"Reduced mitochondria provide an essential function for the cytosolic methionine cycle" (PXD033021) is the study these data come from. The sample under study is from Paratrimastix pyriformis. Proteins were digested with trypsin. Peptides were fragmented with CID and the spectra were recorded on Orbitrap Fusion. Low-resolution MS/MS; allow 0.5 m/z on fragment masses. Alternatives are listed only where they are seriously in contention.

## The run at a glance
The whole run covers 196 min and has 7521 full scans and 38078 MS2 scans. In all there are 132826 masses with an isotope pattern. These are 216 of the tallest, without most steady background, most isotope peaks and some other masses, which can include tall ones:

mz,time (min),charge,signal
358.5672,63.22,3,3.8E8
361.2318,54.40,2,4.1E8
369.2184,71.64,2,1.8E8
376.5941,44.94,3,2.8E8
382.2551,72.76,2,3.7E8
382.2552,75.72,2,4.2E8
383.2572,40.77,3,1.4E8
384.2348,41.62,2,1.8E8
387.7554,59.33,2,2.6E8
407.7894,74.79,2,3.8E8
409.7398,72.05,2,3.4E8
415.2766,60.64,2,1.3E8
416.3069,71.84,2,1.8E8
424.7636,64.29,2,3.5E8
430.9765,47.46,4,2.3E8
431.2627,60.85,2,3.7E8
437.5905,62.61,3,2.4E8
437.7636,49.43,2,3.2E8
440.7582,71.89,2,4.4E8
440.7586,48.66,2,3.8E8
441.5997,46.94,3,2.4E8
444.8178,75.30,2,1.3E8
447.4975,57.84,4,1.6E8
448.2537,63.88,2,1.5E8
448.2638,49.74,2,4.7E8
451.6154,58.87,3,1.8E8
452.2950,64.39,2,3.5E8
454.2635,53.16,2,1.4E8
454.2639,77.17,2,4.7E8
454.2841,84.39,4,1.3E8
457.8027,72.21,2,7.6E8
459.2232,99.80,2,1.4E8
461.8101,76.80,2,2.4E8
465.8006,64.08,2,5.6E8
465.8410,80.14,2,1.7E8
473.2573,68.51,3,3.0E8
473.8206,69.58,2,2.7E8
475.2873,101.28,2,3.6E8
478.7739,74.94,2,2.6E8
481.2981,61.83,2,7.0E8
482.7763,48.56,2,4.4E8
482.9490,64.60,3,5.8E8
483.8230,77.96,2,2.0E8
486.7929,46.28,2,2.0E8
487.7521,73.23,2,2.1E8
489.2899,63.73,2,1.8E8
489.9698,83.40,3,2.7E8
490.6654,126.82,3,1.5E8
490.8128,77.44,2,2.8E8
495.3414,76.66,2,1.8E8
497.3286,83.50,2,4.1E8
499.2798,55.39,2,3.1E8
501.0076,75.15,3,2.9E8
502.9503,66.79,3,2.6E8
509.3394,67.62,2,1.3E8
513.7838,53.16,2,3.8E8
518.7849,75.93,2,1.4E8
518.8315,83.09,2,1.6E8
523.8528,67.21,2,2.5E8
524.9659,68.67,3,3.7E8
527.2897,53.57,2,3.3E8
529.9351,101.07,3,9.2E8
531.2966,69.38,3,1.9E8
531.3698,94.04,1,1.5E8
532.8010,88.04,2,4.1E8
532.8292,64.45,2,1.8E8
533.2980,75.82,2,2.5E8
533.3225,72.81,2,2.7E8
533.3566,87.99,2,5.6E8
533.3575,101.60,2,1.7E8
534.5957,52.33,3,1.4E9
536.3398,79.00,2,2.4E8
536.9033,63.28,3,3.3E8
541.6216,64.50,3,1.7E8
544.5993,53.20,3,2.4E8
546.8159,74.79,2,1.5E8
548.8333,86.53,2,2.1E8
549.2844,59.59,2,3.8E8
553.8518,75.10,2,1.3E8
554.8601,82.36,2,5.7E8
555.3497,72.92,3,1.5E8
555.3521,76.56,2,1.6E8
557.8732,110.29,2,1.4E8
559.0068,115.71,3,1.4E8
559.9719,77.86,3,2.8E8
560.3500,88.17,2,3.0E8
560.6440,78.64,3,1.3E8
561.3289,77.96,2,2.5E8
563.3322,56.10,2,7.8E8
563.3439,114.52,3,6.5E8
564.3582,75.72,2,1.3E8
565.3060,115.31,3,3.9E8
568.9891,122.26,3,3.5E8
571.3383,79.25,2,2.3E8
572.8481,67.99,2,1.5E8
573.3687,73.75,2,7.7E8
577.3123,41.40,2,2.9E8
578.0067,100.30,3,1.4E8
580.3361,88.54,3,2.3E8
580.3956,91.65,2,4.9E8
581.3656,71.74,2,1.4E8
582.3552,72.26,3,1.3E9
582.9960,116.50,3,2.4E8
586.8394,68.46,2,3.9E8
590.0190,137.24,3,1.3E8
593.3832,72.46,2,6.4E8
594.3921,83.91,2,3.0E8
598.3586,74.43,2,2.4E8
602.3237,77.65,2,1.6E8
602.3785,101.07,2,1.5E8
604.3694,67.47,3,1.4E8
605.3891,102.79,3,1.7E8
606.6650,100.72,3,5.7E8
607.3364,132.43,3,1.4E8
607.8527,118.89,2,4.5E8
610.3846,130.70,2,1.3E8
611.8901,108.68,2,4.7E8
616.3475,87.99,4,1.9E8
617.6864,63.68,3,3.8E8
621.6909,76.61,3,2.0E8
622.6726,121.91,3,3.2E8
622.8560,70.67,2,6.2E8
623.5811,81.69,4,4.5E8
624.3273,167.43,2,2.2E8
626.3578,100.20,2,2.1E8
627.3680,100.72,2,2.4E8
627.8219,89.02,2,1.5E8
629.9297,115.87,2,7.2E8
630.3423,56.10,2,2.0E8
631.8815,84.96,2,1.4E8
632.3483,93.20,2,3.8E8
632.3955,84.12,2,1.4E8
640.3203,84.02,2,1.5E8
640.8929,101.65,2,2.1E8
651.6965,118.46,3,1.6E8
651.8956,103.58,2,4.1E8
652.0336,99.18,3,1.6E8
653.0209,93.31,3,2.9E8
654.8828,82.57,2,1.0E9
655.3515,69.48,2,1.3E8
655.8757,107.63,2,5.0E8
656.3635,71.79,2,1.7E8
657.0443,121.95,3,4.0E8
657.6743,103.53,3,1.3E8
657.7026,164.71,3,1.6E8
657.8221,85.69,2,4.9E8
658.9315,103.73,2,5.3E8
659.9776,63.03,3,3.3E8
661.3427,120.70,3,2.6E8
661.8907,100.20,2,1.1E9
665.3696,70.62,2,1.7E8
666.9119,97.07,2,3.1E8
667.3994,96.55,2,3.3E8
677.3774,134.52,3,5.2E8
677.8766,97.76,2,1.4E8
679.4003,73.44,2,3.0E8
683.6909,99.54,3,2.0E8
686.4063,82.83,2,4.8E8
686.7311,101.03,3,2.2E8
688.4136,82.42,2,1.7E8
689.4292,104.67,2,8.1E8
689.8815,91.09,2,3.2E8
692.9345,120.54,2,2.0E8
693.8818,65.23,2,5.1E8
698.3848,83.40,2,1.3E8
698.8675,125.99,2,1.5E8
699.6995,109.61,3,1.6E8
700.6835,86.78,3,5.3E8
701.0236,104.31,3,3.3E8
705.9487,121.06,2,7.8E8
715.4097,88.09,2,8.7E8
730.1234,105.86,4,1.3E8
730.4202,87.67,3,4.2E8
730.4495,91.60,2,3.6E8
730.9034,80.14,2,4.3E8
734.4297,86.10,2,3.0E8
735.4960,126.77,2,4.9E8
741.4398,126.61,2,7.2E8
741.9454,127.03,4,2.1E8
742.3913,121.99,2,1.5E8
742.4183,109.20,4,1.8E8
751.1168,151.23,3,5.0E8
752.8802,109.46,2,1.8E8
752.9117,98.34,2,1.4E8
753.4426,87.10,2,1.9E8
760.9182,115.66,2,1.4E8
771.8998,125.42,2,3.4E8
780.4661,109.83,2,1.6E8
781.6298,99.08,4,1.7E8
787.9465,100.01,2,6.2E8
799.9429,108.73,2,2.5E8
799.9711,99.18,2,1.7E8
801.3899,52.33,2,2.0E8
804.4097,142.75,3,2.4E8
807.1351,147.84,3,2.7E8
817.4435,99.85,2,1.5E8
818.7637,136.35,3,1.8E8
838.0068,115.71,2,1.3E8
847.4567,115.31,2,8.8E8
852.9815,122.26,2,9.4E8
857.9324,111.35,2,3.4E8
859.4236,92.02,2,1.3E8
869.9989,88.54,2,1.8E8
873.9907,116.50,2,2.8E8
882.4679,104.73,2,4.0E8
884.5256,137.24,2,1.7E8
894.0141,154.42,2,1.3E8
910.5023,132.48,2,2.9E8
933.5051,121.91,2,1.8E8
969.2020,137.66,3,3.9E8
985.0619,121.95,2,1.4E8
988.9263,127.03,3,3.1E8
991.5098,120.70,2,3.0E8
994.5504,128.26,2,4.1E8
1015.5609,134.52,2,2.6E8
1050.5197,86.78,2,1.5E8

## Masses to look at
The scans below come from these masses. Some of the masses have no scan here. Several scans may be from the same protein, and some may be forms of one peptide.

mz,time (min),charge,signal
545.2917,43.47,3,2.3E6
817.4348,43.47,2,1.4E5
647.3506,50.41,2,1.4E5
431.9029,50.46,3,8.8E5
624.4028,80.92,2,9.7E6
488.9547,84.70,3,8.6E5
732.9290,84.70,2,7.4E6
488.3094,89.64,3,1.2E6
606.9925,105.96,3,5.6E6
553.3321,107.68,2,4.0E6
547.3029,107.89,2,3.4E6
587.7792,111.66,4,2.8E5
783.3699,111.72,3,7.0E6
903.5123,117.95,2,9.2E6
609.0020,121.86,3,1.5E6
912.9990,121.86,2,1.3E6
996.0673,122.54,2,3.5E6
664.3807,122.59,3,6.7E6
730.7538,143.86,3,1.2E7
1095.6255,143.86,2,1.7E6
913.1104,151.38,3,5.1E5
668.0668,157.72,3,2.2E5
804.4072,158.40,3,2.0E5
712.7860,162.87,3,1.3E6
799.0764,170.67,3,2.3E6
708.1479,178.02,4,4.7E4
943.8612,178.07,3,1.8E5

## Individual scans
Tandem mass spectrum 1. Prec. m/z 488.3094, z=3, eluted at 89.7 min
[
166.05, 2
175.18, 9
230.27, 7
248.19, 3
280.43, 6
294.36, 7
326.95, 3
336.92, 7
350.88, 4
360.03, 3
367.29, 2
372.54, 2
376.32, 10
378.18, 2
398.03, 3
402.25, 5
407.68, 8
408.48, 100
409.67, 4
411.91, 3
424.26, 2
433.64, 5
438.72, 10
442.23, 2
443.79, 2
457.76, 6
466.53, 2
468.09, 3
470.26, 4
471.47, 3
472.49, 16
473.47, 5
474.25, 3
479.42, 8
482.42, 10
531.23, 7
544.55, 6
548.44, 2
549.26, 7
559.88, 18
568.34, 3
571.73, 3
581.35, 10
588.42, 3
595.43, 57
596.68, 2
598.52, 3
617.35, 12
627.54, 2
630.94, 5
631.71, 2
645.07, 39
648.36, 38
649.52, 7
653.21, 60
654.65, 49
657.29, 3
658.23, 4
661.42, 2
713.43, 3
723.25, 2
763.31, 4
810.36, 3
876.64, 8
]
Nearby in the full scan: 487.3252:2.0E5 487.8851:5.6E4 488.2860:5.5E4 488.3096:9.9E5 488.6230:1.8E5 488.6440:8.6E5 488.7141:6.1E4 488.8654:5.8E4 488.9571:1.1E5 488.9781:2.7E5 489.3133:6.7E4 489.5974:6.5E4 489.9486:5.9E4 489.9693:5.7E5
Interpretation: [TMT6plex]-K[TMT6plex]IDVFGAVR
Confidence in the match: 99%
Source protein: Wiskott-Aldrich syndrome protein (PAPYR_4747, A0ABQ8UJ31)
Identified fragments: 175.18 is y1; 402.25 is y4; 549.26 is y5; 648.36 is y6; 763.31 is y7; 876.64 is y8; 438.72 is y8²⁺; 408.48 is b3²⁺; 559.88 is b6²⁺; 595.43 is b7²⁺; 645.07 is b8²⁺; 482.42 is prec-H2O³⁺; 649.52 is y6 iso1

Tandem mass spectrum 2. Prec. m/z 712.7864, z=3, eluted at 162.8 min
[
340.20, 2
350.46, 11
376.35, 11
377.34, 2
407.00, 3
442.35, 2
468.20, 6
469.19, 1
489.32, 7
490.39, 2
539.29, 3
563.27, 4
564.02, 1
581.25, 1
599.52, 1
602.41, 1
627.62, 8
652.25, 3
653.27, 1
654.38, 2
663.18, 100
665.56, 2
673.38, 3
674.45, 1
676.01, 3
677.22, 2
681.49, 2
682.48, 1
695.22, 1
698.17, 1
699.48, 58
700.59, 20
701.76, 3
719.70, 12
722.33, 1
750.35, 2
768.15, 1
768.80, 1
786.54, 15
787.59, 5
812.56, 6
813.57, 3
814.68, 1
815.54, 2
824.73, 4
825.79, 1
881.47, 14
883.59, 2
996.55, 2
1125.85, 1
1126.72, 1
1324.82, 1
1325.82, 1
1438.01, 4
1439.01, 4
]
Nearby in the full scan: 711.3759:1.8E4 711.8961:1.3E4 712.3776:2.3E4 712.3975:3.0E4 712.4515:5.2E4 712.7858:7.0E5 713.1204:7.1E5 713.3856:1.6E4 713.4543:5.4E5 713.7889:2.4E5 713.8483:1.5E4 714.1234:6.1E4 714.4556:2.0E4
Interpretation: unassigned

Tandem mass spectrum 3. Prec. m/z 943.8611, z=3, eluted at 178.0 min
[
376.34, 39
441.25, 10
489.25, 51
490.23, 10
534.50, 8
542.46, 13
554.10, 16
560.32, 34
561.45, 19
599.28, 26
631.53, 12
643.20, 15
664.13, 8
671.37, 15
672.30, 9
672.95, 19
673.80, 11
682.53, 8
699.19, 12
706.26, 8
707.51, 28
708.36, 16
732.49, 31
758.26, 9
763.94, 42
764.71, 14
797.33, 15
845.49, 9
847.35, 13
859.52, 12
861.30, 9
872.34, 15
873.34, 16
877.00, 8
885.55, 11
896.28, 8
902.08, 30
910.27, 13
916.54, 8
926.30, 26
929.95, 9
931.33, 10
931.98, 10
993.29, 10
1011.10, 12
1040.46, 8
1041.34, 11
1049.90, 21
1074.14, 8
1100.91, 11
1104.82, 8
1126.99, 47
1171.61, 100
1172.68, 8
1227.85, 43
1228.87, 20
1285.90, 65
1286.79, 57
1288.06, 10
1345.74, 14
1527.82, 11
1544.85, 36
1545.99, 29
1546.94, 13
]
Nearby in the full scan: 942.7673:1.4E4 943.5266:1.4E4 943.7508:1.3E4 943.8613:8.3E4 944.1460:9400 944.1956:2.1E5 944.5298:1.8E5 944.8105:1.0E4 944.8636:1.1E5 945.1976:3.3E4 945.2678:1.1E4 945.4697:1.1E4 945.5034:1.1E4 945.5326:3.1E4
Interpretation: [TMT6plex]-EALQSNPDLFSIPDDLITAAIK[TMT6plex]
Confidence in the match: 99%
Source protein: Uncharacterized protein (PAPYR_4343, A0ABQ8UK63)
Identified fragments: 376.34 is y1; 489.25 is y2; 560.32 is y3; 631.53 is y4; 732.49 is y5; 845.49 is y6; 1285.90 is y10; 873.34 is y14²⁺; 931.33 is y15²⁺; 671.37 is b4; 758.26 is b5; 872.34 is b6; 1544.85 is b12; 993.29 is b16²⁺; 1049.90 is b17²⁺; 1227.85 is b21²⁺; 542.46 is y3-H2O; 707.51 is b11-H2O²⁺; 763.94 is b12-H2O²⁺; 1040.46 is b17-H2O²⁺; 1126.99 is b19-H2O²⁺; 490.23 is y2 iso1; 1286.79 is y10 iso1; 1545.99 is b12 iso1

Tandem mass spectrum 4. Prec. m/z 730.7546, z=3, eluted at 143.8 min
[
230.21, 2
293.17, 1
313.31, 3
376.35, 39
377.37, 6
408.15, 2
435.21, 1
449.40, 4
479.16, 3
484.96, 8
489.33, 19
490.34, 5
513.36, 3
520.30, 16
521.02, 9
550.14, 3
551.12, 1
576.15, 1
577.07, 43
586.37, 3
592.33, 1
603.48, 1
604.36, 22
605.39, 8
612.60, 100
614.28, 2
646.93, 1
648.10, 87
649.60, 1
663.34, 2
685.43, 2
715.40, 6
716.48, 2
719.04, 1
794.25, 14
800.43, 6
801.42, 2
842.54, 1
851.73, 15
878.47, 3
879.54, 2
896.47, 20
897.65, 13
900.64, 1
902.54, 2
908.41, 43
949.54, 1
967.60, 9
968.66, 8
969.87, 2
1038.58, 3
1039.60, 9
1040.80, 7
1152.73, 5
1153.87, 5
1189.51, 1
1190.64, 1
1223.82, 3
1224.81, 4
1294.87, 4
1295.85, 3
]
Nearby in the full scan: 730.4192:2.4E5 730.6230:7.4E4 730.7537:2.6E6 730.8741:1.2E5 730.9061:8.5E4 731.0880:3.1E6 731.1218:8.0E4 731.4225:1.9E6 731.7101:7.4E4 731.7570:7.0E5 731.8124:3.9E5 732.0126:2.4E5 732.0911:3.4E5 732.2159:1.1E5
Interpretation: [TMT6plex]-LGITADPAALAAYEDLK[TMT6plex]
Confidence in the match: 99%
Source protein: Cofilin (PAPYR_2165, A0ABQ8UTA7)
Identified fragments: 376.35 is y1; 489.33 is y2; 604.36 is y3; 896.47 is y5; 967.60 is y6; 1038.58 is y7; 513.36 is b3; 614.28 is b4; 685.43 is b5; 800.43 is b6; 1039.60 is b9; 520.30 is b9²⁺; 1152.73 is b10; 577.07 is b10²⁺; 1223.82 is b11; 612.60 is b11²⁺; 1294.87 is b12; 648.10 is b12²⁺; 794.25 is b14²⁺; 851.73 is b15²⁺; 908.41 is b16²⁺; 715.40 is y4-H2O; 878.47 is y5-H2O; 377.37 is y1 iso1; 490.34 is y2 iso1; 605.39 is y3 iso1; 801.42 is b6 iso1; 1295.85 is b12 iso1

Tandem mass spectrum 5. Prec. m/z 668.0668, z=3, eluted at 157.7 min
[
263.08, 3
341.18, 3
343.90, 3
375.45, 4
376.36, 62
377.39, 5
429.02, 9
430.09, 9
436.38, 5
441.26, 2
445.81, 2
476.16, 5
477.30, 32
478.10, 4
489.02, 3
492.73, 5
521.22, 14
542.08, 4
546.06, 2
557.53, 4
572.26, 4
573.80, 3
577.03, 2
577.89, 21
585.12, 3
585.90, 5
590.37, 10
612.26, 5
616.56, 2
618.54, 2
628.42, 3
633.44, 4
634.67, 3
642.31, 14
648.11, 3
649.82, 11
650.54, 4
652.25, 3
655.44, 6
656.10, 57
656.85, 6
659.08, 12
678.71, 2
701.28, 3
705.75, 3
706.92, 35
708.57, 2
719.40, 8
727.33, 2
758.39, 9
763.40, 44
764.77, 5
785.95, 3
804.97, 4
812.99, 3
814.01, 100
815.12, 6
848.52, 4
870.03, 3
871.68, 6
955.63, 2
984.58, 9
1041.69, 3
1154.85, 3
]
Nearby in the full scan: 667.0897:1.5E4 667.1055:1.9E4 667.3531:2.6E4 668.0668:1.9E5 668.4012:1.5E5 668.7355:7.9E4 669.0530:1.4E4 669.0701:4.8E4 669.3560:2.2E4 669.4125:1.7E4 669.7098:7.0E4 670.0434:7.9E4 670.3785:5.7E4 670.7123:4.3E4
Interpretation: [TMT6plex]-GEATAVLLGIEELTK[TMT6plex]
Confidence in the match: 99%
Source protein: TLC domain-containing protein (PAPYR_9649, A0ABQ8U7X0)
Identified fragments: 376.36 is y1; 477.30 is y2; 590.37 is y3; 719.40 is y4; 848.52 is y5; 436.38 is b7²⁺; 984.58 is b8; 492.73 is b8²⁺; 1041.69 is b9; 521.22 is b9²⁺; 577.89 is b10²⁺; 642.31 is b11²⁺; 706.92 is b12²⁺; 763.40 is b13²⁺; 814.01 is b14²⁺; 758.39 is b6 or y12²⁺; 377.39 is y1 iso1; 478.10 is y2 iso1

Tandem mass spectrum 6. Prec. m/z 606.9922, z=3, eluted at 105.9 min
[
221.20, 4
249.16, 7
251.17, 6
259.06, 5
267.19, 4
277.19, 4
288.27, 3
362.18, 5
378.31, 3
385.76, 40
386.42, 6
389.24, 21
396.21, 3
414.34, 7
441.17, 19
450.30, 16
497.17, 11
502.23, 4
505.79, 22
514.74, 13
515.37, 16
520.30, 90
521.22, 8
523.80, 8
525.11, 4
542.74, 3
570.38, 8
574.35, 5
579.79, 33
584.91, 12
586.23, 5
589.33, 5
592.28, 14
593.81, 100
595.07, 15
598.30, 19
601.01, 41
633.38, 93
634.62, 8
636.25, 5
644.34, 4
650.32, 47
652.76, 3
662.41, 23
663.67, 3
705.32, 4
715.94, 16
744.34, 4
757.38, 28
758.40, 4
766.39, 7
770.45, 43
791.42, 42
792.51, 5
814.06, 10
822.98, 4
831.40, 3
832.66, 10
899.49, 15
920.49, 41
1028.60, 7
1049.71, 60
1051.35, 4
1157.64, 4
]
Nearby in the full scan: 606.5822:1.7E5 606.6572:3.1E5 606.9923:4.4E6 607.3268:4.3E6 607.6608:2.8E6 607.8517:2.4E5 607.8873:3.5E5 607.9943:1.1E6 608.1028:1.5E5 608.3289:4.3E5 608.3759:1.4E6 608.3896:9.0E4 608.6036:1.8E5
Interpretation: unassigned

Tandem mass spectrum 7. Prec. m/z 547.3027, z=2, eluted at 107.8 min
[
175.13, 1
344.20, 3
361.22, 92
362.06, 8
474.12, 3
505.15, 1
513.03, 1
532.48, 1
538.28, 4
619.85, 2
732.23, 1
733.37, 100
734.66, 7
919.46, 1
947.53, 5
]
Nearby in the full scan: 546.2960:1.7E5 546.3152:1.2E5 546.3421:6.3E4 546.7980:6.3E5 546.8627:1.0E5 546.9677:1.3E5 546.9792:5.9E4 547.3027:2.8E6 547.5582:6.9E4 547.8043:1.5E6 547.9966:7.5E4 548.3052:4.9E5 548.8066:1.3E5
Interpretation: [TMT6plex]-M[Oxidation]SRLDAR
Confidence in the match: 50%
Source protein: ABC transporter transmembrane region 2 (PAPYR_9424, A0ABQ8U8C5), if the peptide is right
Identified fragments: 175.13 is y1; 361.22 is y3; 474.12 is y4; 733.37 is b4; 919.46 is b6; 344.20 is y3-NH3; 538.28 is prec-H2O²⁺; 362.06 is y3 iso1

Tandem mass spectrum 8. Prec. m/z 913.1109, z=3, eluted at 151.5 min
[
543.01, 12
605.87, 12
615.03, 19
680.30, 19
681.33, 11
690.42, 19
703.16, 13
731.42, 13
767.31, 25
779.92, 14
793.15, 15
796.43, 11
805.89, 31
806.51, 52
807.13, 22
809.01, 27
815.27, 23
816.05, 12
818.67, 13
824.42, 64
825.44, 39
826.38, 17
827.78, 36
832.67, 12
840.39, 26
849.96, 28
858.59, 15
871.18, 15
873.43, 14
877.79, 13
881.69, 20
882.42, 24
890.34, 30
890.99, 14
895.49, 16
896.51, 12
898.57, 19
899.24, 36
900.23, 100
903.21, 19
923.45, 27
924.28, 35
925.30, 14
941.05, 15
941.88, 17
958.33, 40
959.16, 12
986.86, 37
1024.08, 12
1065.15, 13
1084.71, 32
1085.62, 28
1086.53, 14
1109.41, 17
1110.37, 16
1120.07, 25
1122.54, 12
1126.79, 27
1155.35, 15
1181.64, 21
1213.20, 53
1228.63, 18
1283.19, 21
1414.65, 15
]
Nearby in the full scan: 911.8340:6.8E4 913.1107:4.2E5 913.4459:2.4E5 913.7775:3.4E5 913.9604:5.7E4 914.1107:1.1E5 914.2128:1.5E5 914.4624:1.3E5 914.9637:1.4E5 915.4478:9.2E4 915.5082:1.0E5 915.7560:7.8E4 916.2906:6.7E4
Interpretation: [TMT6plex]-TVLFSYGSPC[Carbamidomethyl]DTASVVGSFDGWR
Confidence in the match: 95%
Source protein: AMP-activated protein kinase glycogen-binding domain-containing protein (PAPYR_6539, A0ABQ8UIV3)
Identified fragments: 680.30 is y5; 767.31 is y6; 824.42 is y7; 923.45 is y8; 1109.41 is y10; 827.78 is y15²⁺; 871.18 is y16²⁺; 690.42 is b4; 1084.71 is b8; 1181.64 is b9; 858.59 is b14²⁺; 805.89 is b13-H2O²⁺; 899.24 is y17²⁺ or b15-H2O²⁺; 681.33 is y5 iso1; 825.44 is y7 iso1; 1085.62 is b8 iso1

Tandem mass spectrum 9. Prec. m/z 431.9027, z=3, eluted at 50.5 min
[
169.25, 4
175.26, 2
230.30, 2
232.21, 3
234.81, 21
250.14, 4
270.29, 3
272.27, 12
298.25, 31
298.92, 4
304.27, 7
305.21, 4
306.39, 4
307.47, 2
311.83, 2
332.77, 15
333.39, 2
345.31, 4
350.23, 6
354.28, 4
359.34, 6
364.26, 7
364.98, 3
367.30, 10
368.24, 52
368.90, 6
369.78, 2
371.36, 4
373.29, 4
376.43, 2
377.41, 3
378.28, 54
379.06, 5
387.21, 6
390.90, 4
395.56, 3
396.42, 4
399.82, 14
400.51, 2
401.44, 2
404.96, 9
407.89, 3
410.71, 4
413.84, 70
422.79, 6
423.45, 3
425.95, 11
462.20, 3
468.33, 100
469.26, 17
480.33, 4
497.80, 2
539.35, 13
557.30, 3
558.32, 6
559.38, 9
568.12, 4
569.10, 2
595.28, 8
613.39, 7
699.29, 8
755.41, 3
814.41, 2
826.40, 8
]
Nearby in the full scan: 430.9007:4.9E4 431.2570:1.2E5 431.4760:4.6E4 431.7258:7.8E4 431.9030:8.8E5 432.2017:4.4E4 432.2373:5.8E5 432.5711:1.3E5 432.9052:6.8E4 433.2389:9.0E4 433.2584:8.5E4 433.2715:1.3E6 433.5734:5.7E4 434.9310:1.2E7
Interpretation: [TMT6plex]-HIDC[Carbamidomethyl]APVPR
Confidence in the match: 99%
Source protein: Poly polymerase and DNA-ligase zn-finger region family protein (PAPYR_144, A0ABQ8UUZ7)
Identified fragments: 175.26 is y1; 272.27 is y2; 371.36 is y3; 468.33 is y4; 234.81 is y4²⁺; 539.35 is y5; 270.29 is y5²⁺; 699.29 is y6; 350.23 is y6²⁺; 814.41 is y7; 407.89 is y7²⁺; 367.30 is b1; 480.33 is b2; 595.28 is b3; 298.25 is b3²⁺; 755.41 is b4; 378.28 is b4²⁺; 826.40 is b5; 413.84 is b5²⁺; 404.96 is b5-H2O²⁺; 425.95 is prec-H2O³⁺; 469.26 is y4 iso1

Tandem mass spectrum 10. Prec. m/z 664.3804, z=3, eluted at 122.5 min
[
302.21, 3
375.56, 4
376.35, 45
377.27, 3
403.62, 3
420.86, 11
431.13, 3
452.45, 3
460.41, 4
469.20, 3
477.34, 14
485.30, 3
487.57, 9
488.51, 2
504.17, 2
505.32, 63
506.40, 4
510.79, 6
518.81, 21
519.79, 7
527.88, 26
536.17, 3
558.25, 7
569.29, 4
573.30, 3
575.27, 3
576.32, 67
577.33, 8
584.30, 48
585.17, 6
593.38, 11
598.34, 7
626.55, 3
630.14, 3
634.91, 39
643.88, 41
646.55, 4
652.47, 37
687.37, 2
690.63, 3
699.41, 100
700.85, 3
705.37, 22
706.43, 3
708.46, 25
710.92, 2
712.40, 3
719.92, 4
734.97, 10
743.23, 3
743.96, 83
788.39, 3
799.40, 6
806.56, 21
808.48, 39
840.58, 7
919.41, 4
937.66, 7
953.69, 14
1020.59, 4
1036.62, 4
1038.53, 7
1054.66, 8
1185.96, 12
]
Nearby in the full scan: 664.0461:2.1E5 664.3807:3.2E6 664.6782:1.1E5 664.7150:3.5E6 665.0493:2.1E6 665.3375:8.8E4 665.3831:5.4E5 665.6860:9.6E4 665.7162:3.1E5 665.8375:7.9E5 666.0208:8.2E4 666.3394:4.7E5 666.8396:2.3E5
Interpretation: [TMT6plex]-LAALNQLTMTEAEK[TMT6plex]
Confidence in the match: 99%
Source protein: Syntaxin of plants SYP7 (PAPYR_77, A0ABQ8UWP0)
Identified fragments: 376.35 is y1; 505.32 is y2; 576.32 is y3; 705.37 is y4; 806.56 is y5; 937.66 is y6; 1038.53 is y7; 485.30 is b3; 598.34 is b4; 712.40 is b5; 840.58 is b6; 420.86 is b6²⁺; 953.69 is b7; 477.34 is b7²⁺; 1054.66 is b8; 527.88 is b8²⁺; 1185.96 is b9; 593.38 is b9²⁺; 643.88 is b10²⁺; 708.46 is b11²⁺; 743.96 is b12²⁺; 808.48 is b13²⁺; 687.37 is y4-H2O; 518.81 is b8-H2O²⁺; 584.30 is b9-H2O²⁺; 634.91 is b10-H2O²⁺; 699.41 is b11-H2O²⁺; 734.97 is b12-H2O²⁺; 377.27 is y1 iso1; 506.40 is y2 iso1; 577.33 is y3 iso1; 706.43 is y4 iso1

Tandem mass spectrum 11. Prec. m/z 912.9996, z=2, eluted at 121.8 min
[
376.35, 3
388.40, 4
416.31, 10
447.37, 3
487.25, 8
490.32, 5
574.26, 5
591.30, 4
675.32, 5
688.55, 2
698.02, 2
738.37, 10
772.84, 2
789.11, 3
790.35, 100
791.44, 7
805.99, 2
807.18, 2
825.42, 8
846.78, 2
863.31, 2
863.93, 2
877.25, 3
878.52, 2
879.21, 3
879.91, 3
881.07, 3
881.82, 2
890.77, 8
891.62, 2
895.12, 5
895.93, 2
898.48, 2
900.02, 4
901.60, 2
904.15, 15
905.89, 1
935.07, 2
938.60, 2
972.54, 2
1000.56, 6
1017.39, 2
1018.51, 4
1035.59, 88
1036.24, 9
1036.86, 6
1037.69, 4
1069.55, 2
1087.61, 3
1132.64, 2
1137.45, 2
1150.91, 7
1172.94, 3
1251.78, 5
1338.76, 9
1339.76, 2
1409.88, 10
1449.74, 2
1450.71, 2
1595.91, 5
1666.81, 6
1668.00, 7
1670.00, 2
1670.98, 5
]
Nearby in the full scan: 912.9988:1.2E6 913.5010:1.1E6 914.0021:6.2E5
Interpretation: [TMT6plex]-WASTDPLSFTNK[TMT6plex]
Confidence in the match: 99%
Source protein: PH domain-containing protein (PAPYR_10496, A0ABQ8U5X4)
Identified fragments: 376.35 is y1; 490.32 is y2; 591.30 is y3; 738.37 is y4; 825.42 is y5; 938.60 is y6; 1035.59 is y7; 1251.78 is y9; 1338.76 is y10; 1409.88 is y11; 416.31 is b1; 487.25 is b2; 574.26 is b3; 675.32 is b4; 790.35 is b5; 1000.56 is b7; 1087.61 is b8; 1449.74 is b11; 1018.51 is y7-NH3; 1132.64 is y8-H2O; 1069.55 is b8-H2O; 904.15 is prec-H2O²⁺; 791.44 is b5 iso1; 1339.76 is y10 iso1; 1450.71 is b11 iso1

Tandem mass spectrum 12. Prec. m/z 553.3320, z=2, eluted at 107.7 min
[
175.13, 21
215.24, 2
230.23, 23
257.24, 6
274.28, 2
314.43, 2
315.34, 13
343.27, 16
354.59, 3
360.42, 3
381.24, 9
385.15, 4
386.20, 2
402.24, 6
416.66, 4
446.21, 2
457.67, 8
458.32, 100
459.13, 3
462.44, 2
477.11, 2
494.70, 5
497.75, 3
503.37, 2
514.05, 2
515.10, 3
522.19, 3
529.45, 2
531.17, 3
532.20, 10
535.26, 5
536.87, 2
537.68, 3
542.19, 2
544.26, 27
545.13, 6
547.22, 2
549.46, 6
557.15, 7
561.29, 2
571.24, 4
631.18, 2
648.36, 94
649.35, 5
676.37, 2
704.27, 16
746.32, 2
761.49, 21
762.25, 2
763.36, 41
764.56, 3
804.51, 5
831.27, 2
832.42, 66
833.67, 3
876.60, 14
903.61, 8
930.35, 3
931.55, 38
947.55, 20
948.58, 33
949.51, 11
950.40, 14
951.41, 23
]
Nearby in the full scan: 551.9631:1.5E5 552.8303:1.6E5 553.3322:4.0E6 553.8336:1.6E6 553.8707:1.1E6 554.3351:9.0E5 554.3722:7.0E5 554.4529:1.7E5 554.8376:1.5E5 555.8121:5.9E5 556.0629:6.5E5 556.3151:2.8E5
Relative to scan 1, the neutral mass is about 357.26 Da lighter. The peaks in common include scan 1's y1, y4, y5, y6 and y7.
Interpretation: [TMT6plex]-IDVFGAVR
Confidence in the match: 99%
Source protein: Wiskott-Aldrich syndrome protein (PAPYR_4747, A0ABQ8UJ31)
Identified fragments: 175.13 is y1; 274.28 is y2; 402.24 is y4; 549.46 is y5; 648.36 is y6; 763.36 is y7; 343.27 is b1; 458.32 is b2; 704.27 is b4; 761.49 is b5; 832.42 is b6; 931.55 is b7; 257.24 is y2-NH3; 385.15 is y4-NH3; 532.20 is y5-NH3; 746.32 is y7-NH3; 315.34 is a1; 529.45 is a3; 804.51 is a6; 544.26 is prec-H2O²⁺; 459.13 is b2 iso1; 649.35 is y6 iso1

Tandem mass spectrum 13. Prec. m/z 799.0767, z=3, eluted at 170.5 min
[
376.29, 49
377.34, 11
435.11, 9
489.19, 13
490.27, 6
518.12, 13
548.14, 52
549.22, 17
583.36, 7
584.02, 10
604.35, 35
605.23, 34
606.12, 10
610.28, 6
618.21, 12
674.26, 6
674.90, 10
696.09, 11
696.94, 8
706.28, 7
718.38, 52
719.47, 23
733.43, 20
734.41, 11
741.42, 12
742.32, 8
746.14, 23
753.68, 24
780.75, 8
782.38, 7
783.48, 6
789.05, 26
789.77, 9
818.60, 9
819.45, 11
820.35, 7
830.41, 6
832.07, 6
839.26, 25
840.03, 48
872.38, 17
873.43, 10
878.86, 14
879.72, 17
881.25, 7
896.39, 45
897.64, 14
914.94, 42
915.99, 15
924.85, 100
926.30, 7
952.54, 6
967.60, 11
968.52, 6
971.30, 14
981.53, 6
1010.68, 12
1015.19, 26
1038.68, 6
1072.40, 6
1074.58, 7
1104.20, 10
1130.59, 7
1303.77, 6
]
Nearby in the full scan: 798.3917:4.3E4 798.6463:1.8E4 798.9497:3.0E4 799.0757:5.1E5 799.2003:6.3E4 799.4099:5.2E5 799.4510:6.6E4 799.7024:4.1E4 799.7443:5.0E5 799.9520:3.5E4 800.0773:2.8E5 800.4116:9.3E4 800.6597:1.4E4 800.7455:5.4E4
Relative to scan 4, this peptide measures about 204.97 Da heavier. The peaks in common include scan 4's y1, y2, y3 and y6. Moved by the same mass, divided by the ion's charge: scan 4's b3 to 718.38 (b6 here), b4 to 819.45 (b7 here), b16²⁺ to 1010.68 (b19²⁺ here).
Interpretation: [Acetyl]-MM[Oxidation]NLGITADPAALAAYEDLK[TMT6plex]
Confidence in the match: 55%
Could also be: [Acetyl]-M[Oxidation]MNLGITADPAALAAYEDLK[TMT6plex] [45%]
Source protein: Cofilin (PAPYR_2165, A0ABQ8UTA7)
Identified fragments (best match): 376.29 is y1; 489.19 is y2; 604.35 is y3; 733.43 is y4; 967.60 is y6; 696.09 is y11²⁺; 753.68 is y12²⁺; 789.05 is y13²⁺; 839.26 is y14²⁺; 924.85 is y16²⁺; 981.53 is y17²⁺; 435.11 is b3; 548.14 is b4; 718.38 is b6; 819.45 is b7; 832.07 is b16²⁺; 1010.68 is b19²⁺; 830.41 is y14-H2O²⁺; 872.38 is b8-H2O; 741.42 is b15-H2O²⁺; 896.39 is y5 or b17²⁺; 377.34 is y1 iso1; 549.22 is b4 iso1; 719.47 is b6 iso1; 734.41 is y4 iso1; 820.35 is b7 iso1; 873.43 is b8-H2O iso1; 968.52 is y6 iso1

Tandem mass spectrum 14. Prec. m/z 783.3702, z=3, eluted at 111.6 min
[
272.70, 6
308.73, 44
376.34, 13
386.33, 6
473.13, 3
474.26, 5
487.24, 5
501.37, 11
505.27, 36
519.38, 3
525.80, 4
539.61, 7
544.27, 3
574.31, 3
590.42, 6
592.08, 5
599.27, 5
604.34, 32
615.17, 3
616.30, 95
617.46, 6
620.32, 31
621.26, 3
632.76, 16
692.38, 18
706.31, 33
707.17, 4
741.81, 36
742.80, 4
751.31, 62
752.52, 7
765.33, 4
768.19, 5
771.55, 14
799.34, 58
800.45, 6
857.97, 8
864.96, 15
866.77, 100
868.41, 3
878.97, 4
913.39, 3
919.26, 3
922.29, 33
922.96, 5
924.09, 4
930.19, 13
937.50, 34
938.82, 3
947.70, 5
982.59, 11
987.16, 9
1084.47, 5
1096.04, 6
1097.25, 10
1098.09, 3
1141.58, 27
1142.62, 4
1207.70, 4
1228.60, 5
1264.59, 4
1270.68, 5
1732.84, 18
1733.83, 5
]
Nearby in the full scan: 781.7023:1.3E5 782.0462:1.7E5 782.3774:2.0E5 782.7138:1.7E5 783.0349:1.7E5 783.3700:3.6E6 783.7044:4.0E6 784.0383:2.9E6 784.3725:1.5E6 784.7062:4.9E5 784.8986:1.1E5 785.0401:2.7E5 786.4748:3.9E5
Interpretation: [TMT6plex]-RDDPSFMEGFADMDEK[TMT6plex]
Confidence in the match: 99%
Source protein: Poly polymerase and DNA-ligase zn-finger region family protein (PAPYR_144, A0ABQ8UUZ7)
Identified fragments: 376.34 is y1; 505.27 is y2; 620.32 is y3; 751.31 is y4; 937.50 is y6; 1084.47 is y7; 1141.58 is y8; 1270.68 is y9; 1732.84 is y13; 866.77 is y13²⁺; 386.33 is b1; 501.37 is b2; 616.30 is b3; 308.73 is b3²⁺; 800.45 is b5; 474.26 is b6²⁺; 1207.70 is b8; 604.34 is b8²⁺; 1264.59 is b9; 632.76 is b9²⁺; 706.31 is b10²⁺; 741.81 is b11²⁺; 799.34 is b12²⁺; 864.96 is b13²⁺; 922.29 is b14²⁺; 987.16 is b15²⁺; 692.38 is y10-H2O²⁺; 857.97 is y13-H2O²⁺; 599.27 is b3-NH3; 913.39 is b14-H2O²⁺; 617.46 is b3 iso1; 621.26 is y3 iso1; 1142.62 is y8 iso1; 1733.83 is y13 iso1

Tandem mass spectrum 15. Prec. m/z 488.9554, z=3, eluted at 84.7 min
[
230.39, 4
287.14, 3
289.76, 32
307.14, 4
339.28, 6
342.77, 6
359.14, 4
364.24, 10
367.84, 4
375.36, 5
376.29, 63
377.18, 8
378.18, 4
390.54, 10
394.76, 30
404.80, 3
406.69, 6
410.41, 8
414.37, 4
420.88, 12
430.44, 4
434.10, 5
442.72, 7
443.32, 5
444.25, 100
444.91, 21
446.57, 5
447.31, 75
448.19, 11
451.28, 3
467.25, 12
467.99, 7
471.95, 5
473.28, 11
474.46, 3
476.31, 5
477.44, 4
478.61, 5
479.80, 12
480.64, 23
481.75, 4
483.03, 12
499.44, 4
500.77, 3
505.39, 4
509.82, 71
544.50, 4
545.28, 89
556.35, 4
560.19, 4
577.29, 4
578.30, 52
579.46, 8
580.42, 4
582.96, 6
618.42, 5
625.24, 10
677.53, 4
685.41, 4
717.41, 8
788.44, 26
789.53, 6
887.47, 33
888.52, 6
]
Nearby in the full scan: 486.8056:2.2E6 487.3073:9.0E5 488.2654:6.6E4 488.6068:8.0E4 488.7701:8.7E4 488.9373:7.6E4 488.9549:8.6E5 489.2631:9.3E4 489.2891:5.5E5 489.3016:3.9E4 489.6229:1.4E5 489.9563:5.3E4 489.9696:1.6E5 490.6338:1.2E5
Interpretation: [TMT6plex]-GITSEAVMAK[TMT6plex]
Confidence in the match: 99%
Source protein: Signal recognition particle subunit SRP72 (PAPYR_2409, A0ABQ8UQB0)
Identified fragments: 376.29 is y1; 447.31 is y2; 578.30 is y3; 289.76 is y3²⁺; 677.53 is y4; 287.14 is b1; 717.41 is b5; 788.44 is b6; 394.76 is b6²⁺; 887.47 is b7; 444.25 is b7²⁺; 509.82 is b8²⁺; 545.28 is b9²⁺; 473.28 is a3; 377.18 is y1 iso1; 448.19 is y2 iso1; 579.46 is y3 iso1; 789.53 is b6 iso1; 888.52 is b7 iso1

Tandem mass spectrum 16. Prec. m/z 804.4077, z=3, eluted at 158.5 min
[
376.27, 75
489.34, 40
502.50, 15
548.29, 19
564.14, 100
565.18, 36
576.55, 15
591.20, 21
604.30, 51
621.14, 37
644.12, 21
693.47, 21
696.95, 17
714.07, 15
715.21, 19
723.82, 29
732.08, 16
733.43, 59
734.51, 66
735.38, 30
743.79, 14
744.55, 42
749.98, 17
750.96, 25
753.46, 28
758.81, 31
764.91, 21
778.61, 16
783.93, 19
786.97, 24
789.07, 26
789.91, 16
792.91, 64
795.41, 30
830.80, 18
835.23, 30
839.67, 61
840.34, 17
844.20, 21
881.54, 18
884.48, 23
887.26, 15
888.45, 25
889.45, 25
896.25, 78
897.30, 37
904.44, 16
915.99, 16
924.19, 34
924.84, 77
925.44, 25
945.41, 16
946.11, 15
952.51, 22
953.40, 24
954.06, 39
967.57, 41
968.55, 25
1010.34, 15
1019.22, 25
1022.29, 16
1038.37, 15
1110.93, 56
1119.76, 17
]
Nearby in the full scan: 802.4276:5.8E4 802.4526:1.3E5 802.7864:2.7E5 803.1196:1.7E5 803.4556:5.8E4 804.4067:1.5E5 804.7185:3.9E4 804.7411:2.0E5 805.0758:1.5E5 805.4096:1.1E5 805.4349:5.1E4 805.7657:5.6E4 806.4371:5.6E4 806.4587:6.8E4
Against scan 4, this peptide measures about 220.96 Da heavier. Recurring here: that scan's y1, y2, y3 and y6. Moved by the same mass, divided by the ion's charge: that scan's b4 to 835.23 (b7 here), b12²⁺ to 758.81 (b15²⁺ here), b14²⁺ to 904.44 (b17²⁺ here).
Interpretation: [Acetyl]-M[Oxidation]M[Oxidation]NLGITADPAALAAYEDLK[TMT6plex]
Confidence in the match: 99%
Source protein: Cofilin (PAPYR_2165, A0ABQ8UTA7)
Identified fragments: 376.27 is y1; 489.34 is y2; 604.30 is y3; 733.43 is y4; 967.57 is y6; 753.46 is y12²⁺; 789.07 is y13²⁺; 924.84 is y16²⁺; 564.14 is b4; 621.14 is b5; 835.23 is b7; 758.81 is b15²⁺; 904.44 is b17²⁺; 888.45 is b8-H2O; 839.67 is y14²⁺ or b16²⁺; 896.25 is y15²⁺ or y5; 1038.37 is y18²⁺ or y7; 565.18 is b4 iso1; 968.55 is y6 iso1

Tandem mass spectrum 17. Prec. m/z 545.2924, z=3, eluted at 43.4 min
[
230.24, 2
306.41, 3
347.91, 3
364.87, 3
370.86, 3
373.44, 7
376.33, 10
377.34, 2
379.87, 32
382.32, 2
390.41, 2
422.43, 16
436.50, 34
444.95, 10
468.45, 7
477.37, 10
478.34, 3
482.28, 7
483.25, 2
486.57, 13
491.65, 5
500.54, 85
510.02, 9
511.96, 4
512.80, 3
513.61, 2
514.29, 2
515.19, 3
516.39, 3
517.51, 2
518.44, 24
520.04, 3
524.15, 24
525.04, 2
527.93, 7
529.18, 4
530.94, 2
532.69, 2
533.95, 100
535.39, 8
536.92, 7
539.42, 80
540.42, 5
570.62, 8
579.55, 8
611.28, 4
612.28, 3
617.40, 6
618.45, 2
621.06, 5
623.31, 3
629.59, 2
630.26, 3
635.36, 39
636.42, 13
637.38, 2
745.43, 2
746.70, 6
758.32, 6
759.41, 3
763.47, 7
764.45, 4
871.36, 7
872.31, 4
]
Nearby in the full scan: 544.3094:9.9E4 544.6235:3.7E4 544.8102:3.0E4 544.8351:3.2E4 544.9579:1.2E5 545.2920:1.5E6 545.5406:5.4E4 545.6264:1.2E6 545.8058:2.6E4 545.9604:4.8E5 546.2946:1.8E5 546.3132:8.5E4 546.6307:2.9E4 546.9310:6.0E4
Interpretation: [TMT6plex]-DHEM[Oxidation]IQTGTK[TMT6plex]
Confidence in the match: 99%
Source protein: Poly polymerase and DNA-ligase zn-finger region family protein (PAPYR_144, A0ABQ8UUZ7)
Identified fragments: 376.33 is y1; 477.37 is y2; 635.36 is y4; 763.47 is y5; 382.32 is y5²⁺; 482.28 is b2; 611.28 is b3; 758.32 is b4; 379.87 is b4²⁺; 871.36 is b5; 436.50 is b5²⁺; 500.54 is b6²⁺; 617.40 is y4-H2O; 539.42 is prec-H2O³⁺; 377.34 is y1 iso1; 478.34 is y2 iso1; 483.25 is b2 iso1; 618.45 is y4-H2O iso1; 636.42 is y4 iso1; 759.41 is b4 iso1; 764.45 is y5 iso1; 872.31 is b5 iso1

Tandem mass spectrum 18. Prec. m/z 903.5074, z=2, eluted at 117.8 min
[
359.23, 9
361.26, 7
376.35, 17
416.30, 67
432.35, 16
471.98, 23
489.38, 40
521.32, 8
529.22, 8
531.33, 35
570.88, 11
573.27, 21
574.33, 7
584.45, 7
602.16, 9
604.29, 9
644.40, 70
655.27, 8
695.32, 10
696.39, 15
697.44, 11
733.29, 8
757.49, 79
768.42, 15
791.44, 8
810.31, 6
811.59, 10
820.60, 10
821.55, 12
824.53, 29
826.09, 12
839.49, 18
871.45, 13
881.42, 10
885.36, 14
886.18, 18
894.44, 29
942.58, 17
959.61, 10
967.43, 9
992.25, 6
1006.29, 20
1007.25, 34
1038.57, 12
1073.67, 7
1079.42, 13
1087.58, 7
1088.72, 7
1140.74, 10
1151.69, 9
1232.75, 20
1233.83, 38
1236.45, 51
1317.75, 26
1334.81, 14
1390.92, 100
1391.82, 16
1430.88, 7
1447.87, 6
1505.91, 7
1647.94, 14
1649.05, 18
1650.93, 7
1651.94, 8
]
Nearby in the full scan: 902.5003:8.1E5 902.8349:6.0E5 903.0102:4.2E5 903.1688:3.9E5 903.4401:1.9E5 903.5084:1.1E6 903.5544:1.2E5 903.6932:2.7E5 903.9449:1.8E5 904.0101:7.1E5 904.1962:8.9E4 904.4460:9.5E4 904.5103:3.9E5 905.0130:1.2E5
Compared with scan 4, the neutral mass is about 384.24 Da lighter. The peaks in common include scan 4's y1, y2 and y7. Shifted by that mass: that scan's b6 to 416.30 (b2 here), b9 to 655.27 (b5 here), b10 to 768.42 (b6 here), b11 to 839.49 (b7 here).
Interpretation: [TMT6plex]-ADPAALAAYEDLK[TMT6plex]
Confidence in the match: 99%
Source protein: Cofilin (PAPYR_2165, A0ABQ8UTA7)
Identified fragments: 376.35 is y1; 489.38 is y2; 1038.57 is y7; 1151.69 is y8; 1390.92 is y11; 1505.91 is y12; 416.30 is b2; 584.45 is b4; 655.27 is b5; 768.42 is b6; 839.49 is b7; 1073.67 is b9; 1317.75 is b11; 1430.88 is b12; 359.23 is y1-NH3; 821.55 is b7-H2O; 811.59 is a7; 894.44 is prec-H2O²⁺; 1391.82 is y11 iso1

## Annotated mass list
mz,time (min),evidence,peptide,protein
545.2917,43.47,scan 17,[TMT6plex]-DHEM[Oxidation]IQTGTK[TMT6plex],Poly polymerase and DNA-ligase zn-finger region family protein (A0ABQ8UUZ7)
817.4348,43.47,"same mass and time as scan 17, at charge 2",[TMT6plex]-DHEM[Oxidation]IQTGTK[TMT6plex],Poly polymerase and DNA-ligase zn-finger region family protein (A0ABQ8UUZ7)
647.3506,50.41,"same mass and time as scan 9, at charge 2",[TMT6plex]-HIDC[Carbamidomethyl]APVPR,Poly polymerase and DNA-ligase zn-finger region family protein (A0ABQ8UUZ7)
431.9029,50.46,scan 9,[TMT6plex]-HIDC[Carbamidomethyl]APVPR,Poly polymerase and DNA-ligase zn-finger region family protein (A0ABQ8UUZ7)
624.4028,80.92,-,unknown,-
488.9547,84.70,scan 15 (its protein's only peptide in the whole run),[TMT6plex]-GITSEAVMAK[TMT6plex],Signal recognition particle subunit SRP72 (A0ABQ8UQB0) (rests on one peptide)
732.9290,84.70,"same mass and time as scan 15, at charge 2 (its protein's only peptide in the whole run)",[TMT6plex]-GITSEAVMAK[TMT6plex],Signal recognition particle subunit SRP72 (A0ABQ8UQB0) (rests on one peptide)
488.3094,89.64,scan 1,[TMT6plex]-K[TMT6plex]IDVFGAVR,Wiskott-Aldrich syndrome protein (A0ABQ8UJ31)
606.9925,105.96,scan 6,unknown,-
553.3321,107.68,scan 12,[TMT6plex]-IDVFGAVR,Wiskott-Aldrich syndrome protein (A0ABQ8UJ31)
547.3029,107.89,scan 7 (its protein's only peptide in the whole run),[TMT6plex]-M[Oxidation]SRLDAR (only a guess),"ABC transporter transmembrane region 2 (A0ABQ8U8C5), if the peptide is right (rests on one peptide)"
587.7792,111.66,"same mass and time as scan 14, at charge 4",[TMT6plex]-RDDPSFMEGFADMDEK[TMT6plex],Poly polymerase and DNA-ligase zn-finger region family protein (A0ABQ8UUZ7)
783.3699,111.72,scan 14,[TMT6plex]-RDDPSFMEGFADMDEK[TMT6plex],Poly polymerase and DNA-ligase zn-finger region family protein (A0ABQ8UUZ7)
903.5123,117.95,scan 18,[TMT6plex]-ADPAALAAYEDLK[TMT6plex],Cofilin (A0ABQ8UTA7)
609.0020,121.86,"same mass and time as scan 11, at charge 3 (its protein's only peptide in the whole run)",[TMT6plex]-WASTDPLSFTNK[TMT6plex],PH domain-containing protein (A0ABQ8U5X4) (rests on one peptide)
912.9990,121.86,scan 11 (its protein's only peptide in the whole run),[TMT6plex]-WASTDPLSFTNK[TMT6plex],PH domain-containing protein (A0ABQ8U5X4) (rests on one peptide)
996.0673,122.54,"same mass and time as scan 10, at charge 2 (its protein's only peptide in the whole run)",[TMT6plex]-LAALNQLTMTEAEK[TMT6plex],Syntaxin of plants SYP7 (A0ABQ8UWP0) (rests on one peptide)
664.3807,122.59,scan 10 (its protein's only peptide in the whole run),[TMT6plex]-LAALNQLTMTEAEK[TMT6plex],Syntaxin of plants SYP7 (A0ABQ8UWP0) (rests on one peptide)
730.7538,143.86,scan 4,[TMT6plex]-LGITADPAALAAYEDLK[TMT6plex],Cofilin (A0ABQ8UTA7)
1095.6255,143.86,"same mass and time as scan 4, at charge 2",[TMT6plex]-LGITADPAALAAYEDLK[TMT6plex],Cofilin (A0ABQ8UTA7)
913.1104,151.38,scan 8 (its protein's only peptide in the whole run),[TMT6plex]-TVLFSYGSPC[Carbamidomethyl]DTASVVGSFDGWR,AMP-activated protein kinase glycogen-binding domain-containing protein (A0ABQ8UIV3) (rests on one peptide)
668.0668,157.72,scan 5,[TMT6plex]-GEATAVLLGIEELTK[TMT6plex],TLC domain-containing protein (A0ABQ8U7X0)
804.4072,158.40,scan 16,[Acetyl]-M[Oxidation]M[Oxidation]NLGITADPAALAAYEDLK[TMT6plex],Cofilin (A0ABQ8UTA7)
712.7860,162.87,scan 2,unknown,-
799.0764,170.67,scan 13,[Acetyl]-MM[Oxidation]NLGITADPAALAAYEDLK[TMT6plex] (site uncertain),Cofilin (A0ABQ8UTA7)
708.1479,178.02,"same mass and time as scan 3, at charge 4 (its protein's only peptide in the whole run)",[TMT6plex]-EALQSNPDLFSIPDDLITAAIK[TMT6plex],Uncharacterized protein (A0ABQ8UK63) (rests on one peptide)
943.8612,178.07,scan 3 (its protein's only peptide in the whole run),[TMT6plex]-EALQSNPDLFSIPDDLITAAIK[TMT6plex],Uncharacterized protein (A0ABQ8UK63) (rests on one peptide)

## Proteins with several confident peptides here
- Scans 1 and 12: 2 peptides of Wiskott-Aldrich syndrome protein (PAPYR_4747, A0ABQ8UJ31). These scans cover residues 20-28 of its 732 residues.
- Scans 4, 13, 16 and 18: 3 peptides of Cofilin (PAPYR_2165, A0ABQ8UTA7). These scans cover residues 1-20 of its 140 residues.
- Scans 9, 14 and 17: 3 peptides of Poly polymerase and DNA-ligase zn-finger region family protein (PAPYR_144, A0ABQ8UUZ7). These scans cover residues 45-53, 58-73 and 165-174 of its 260 residues.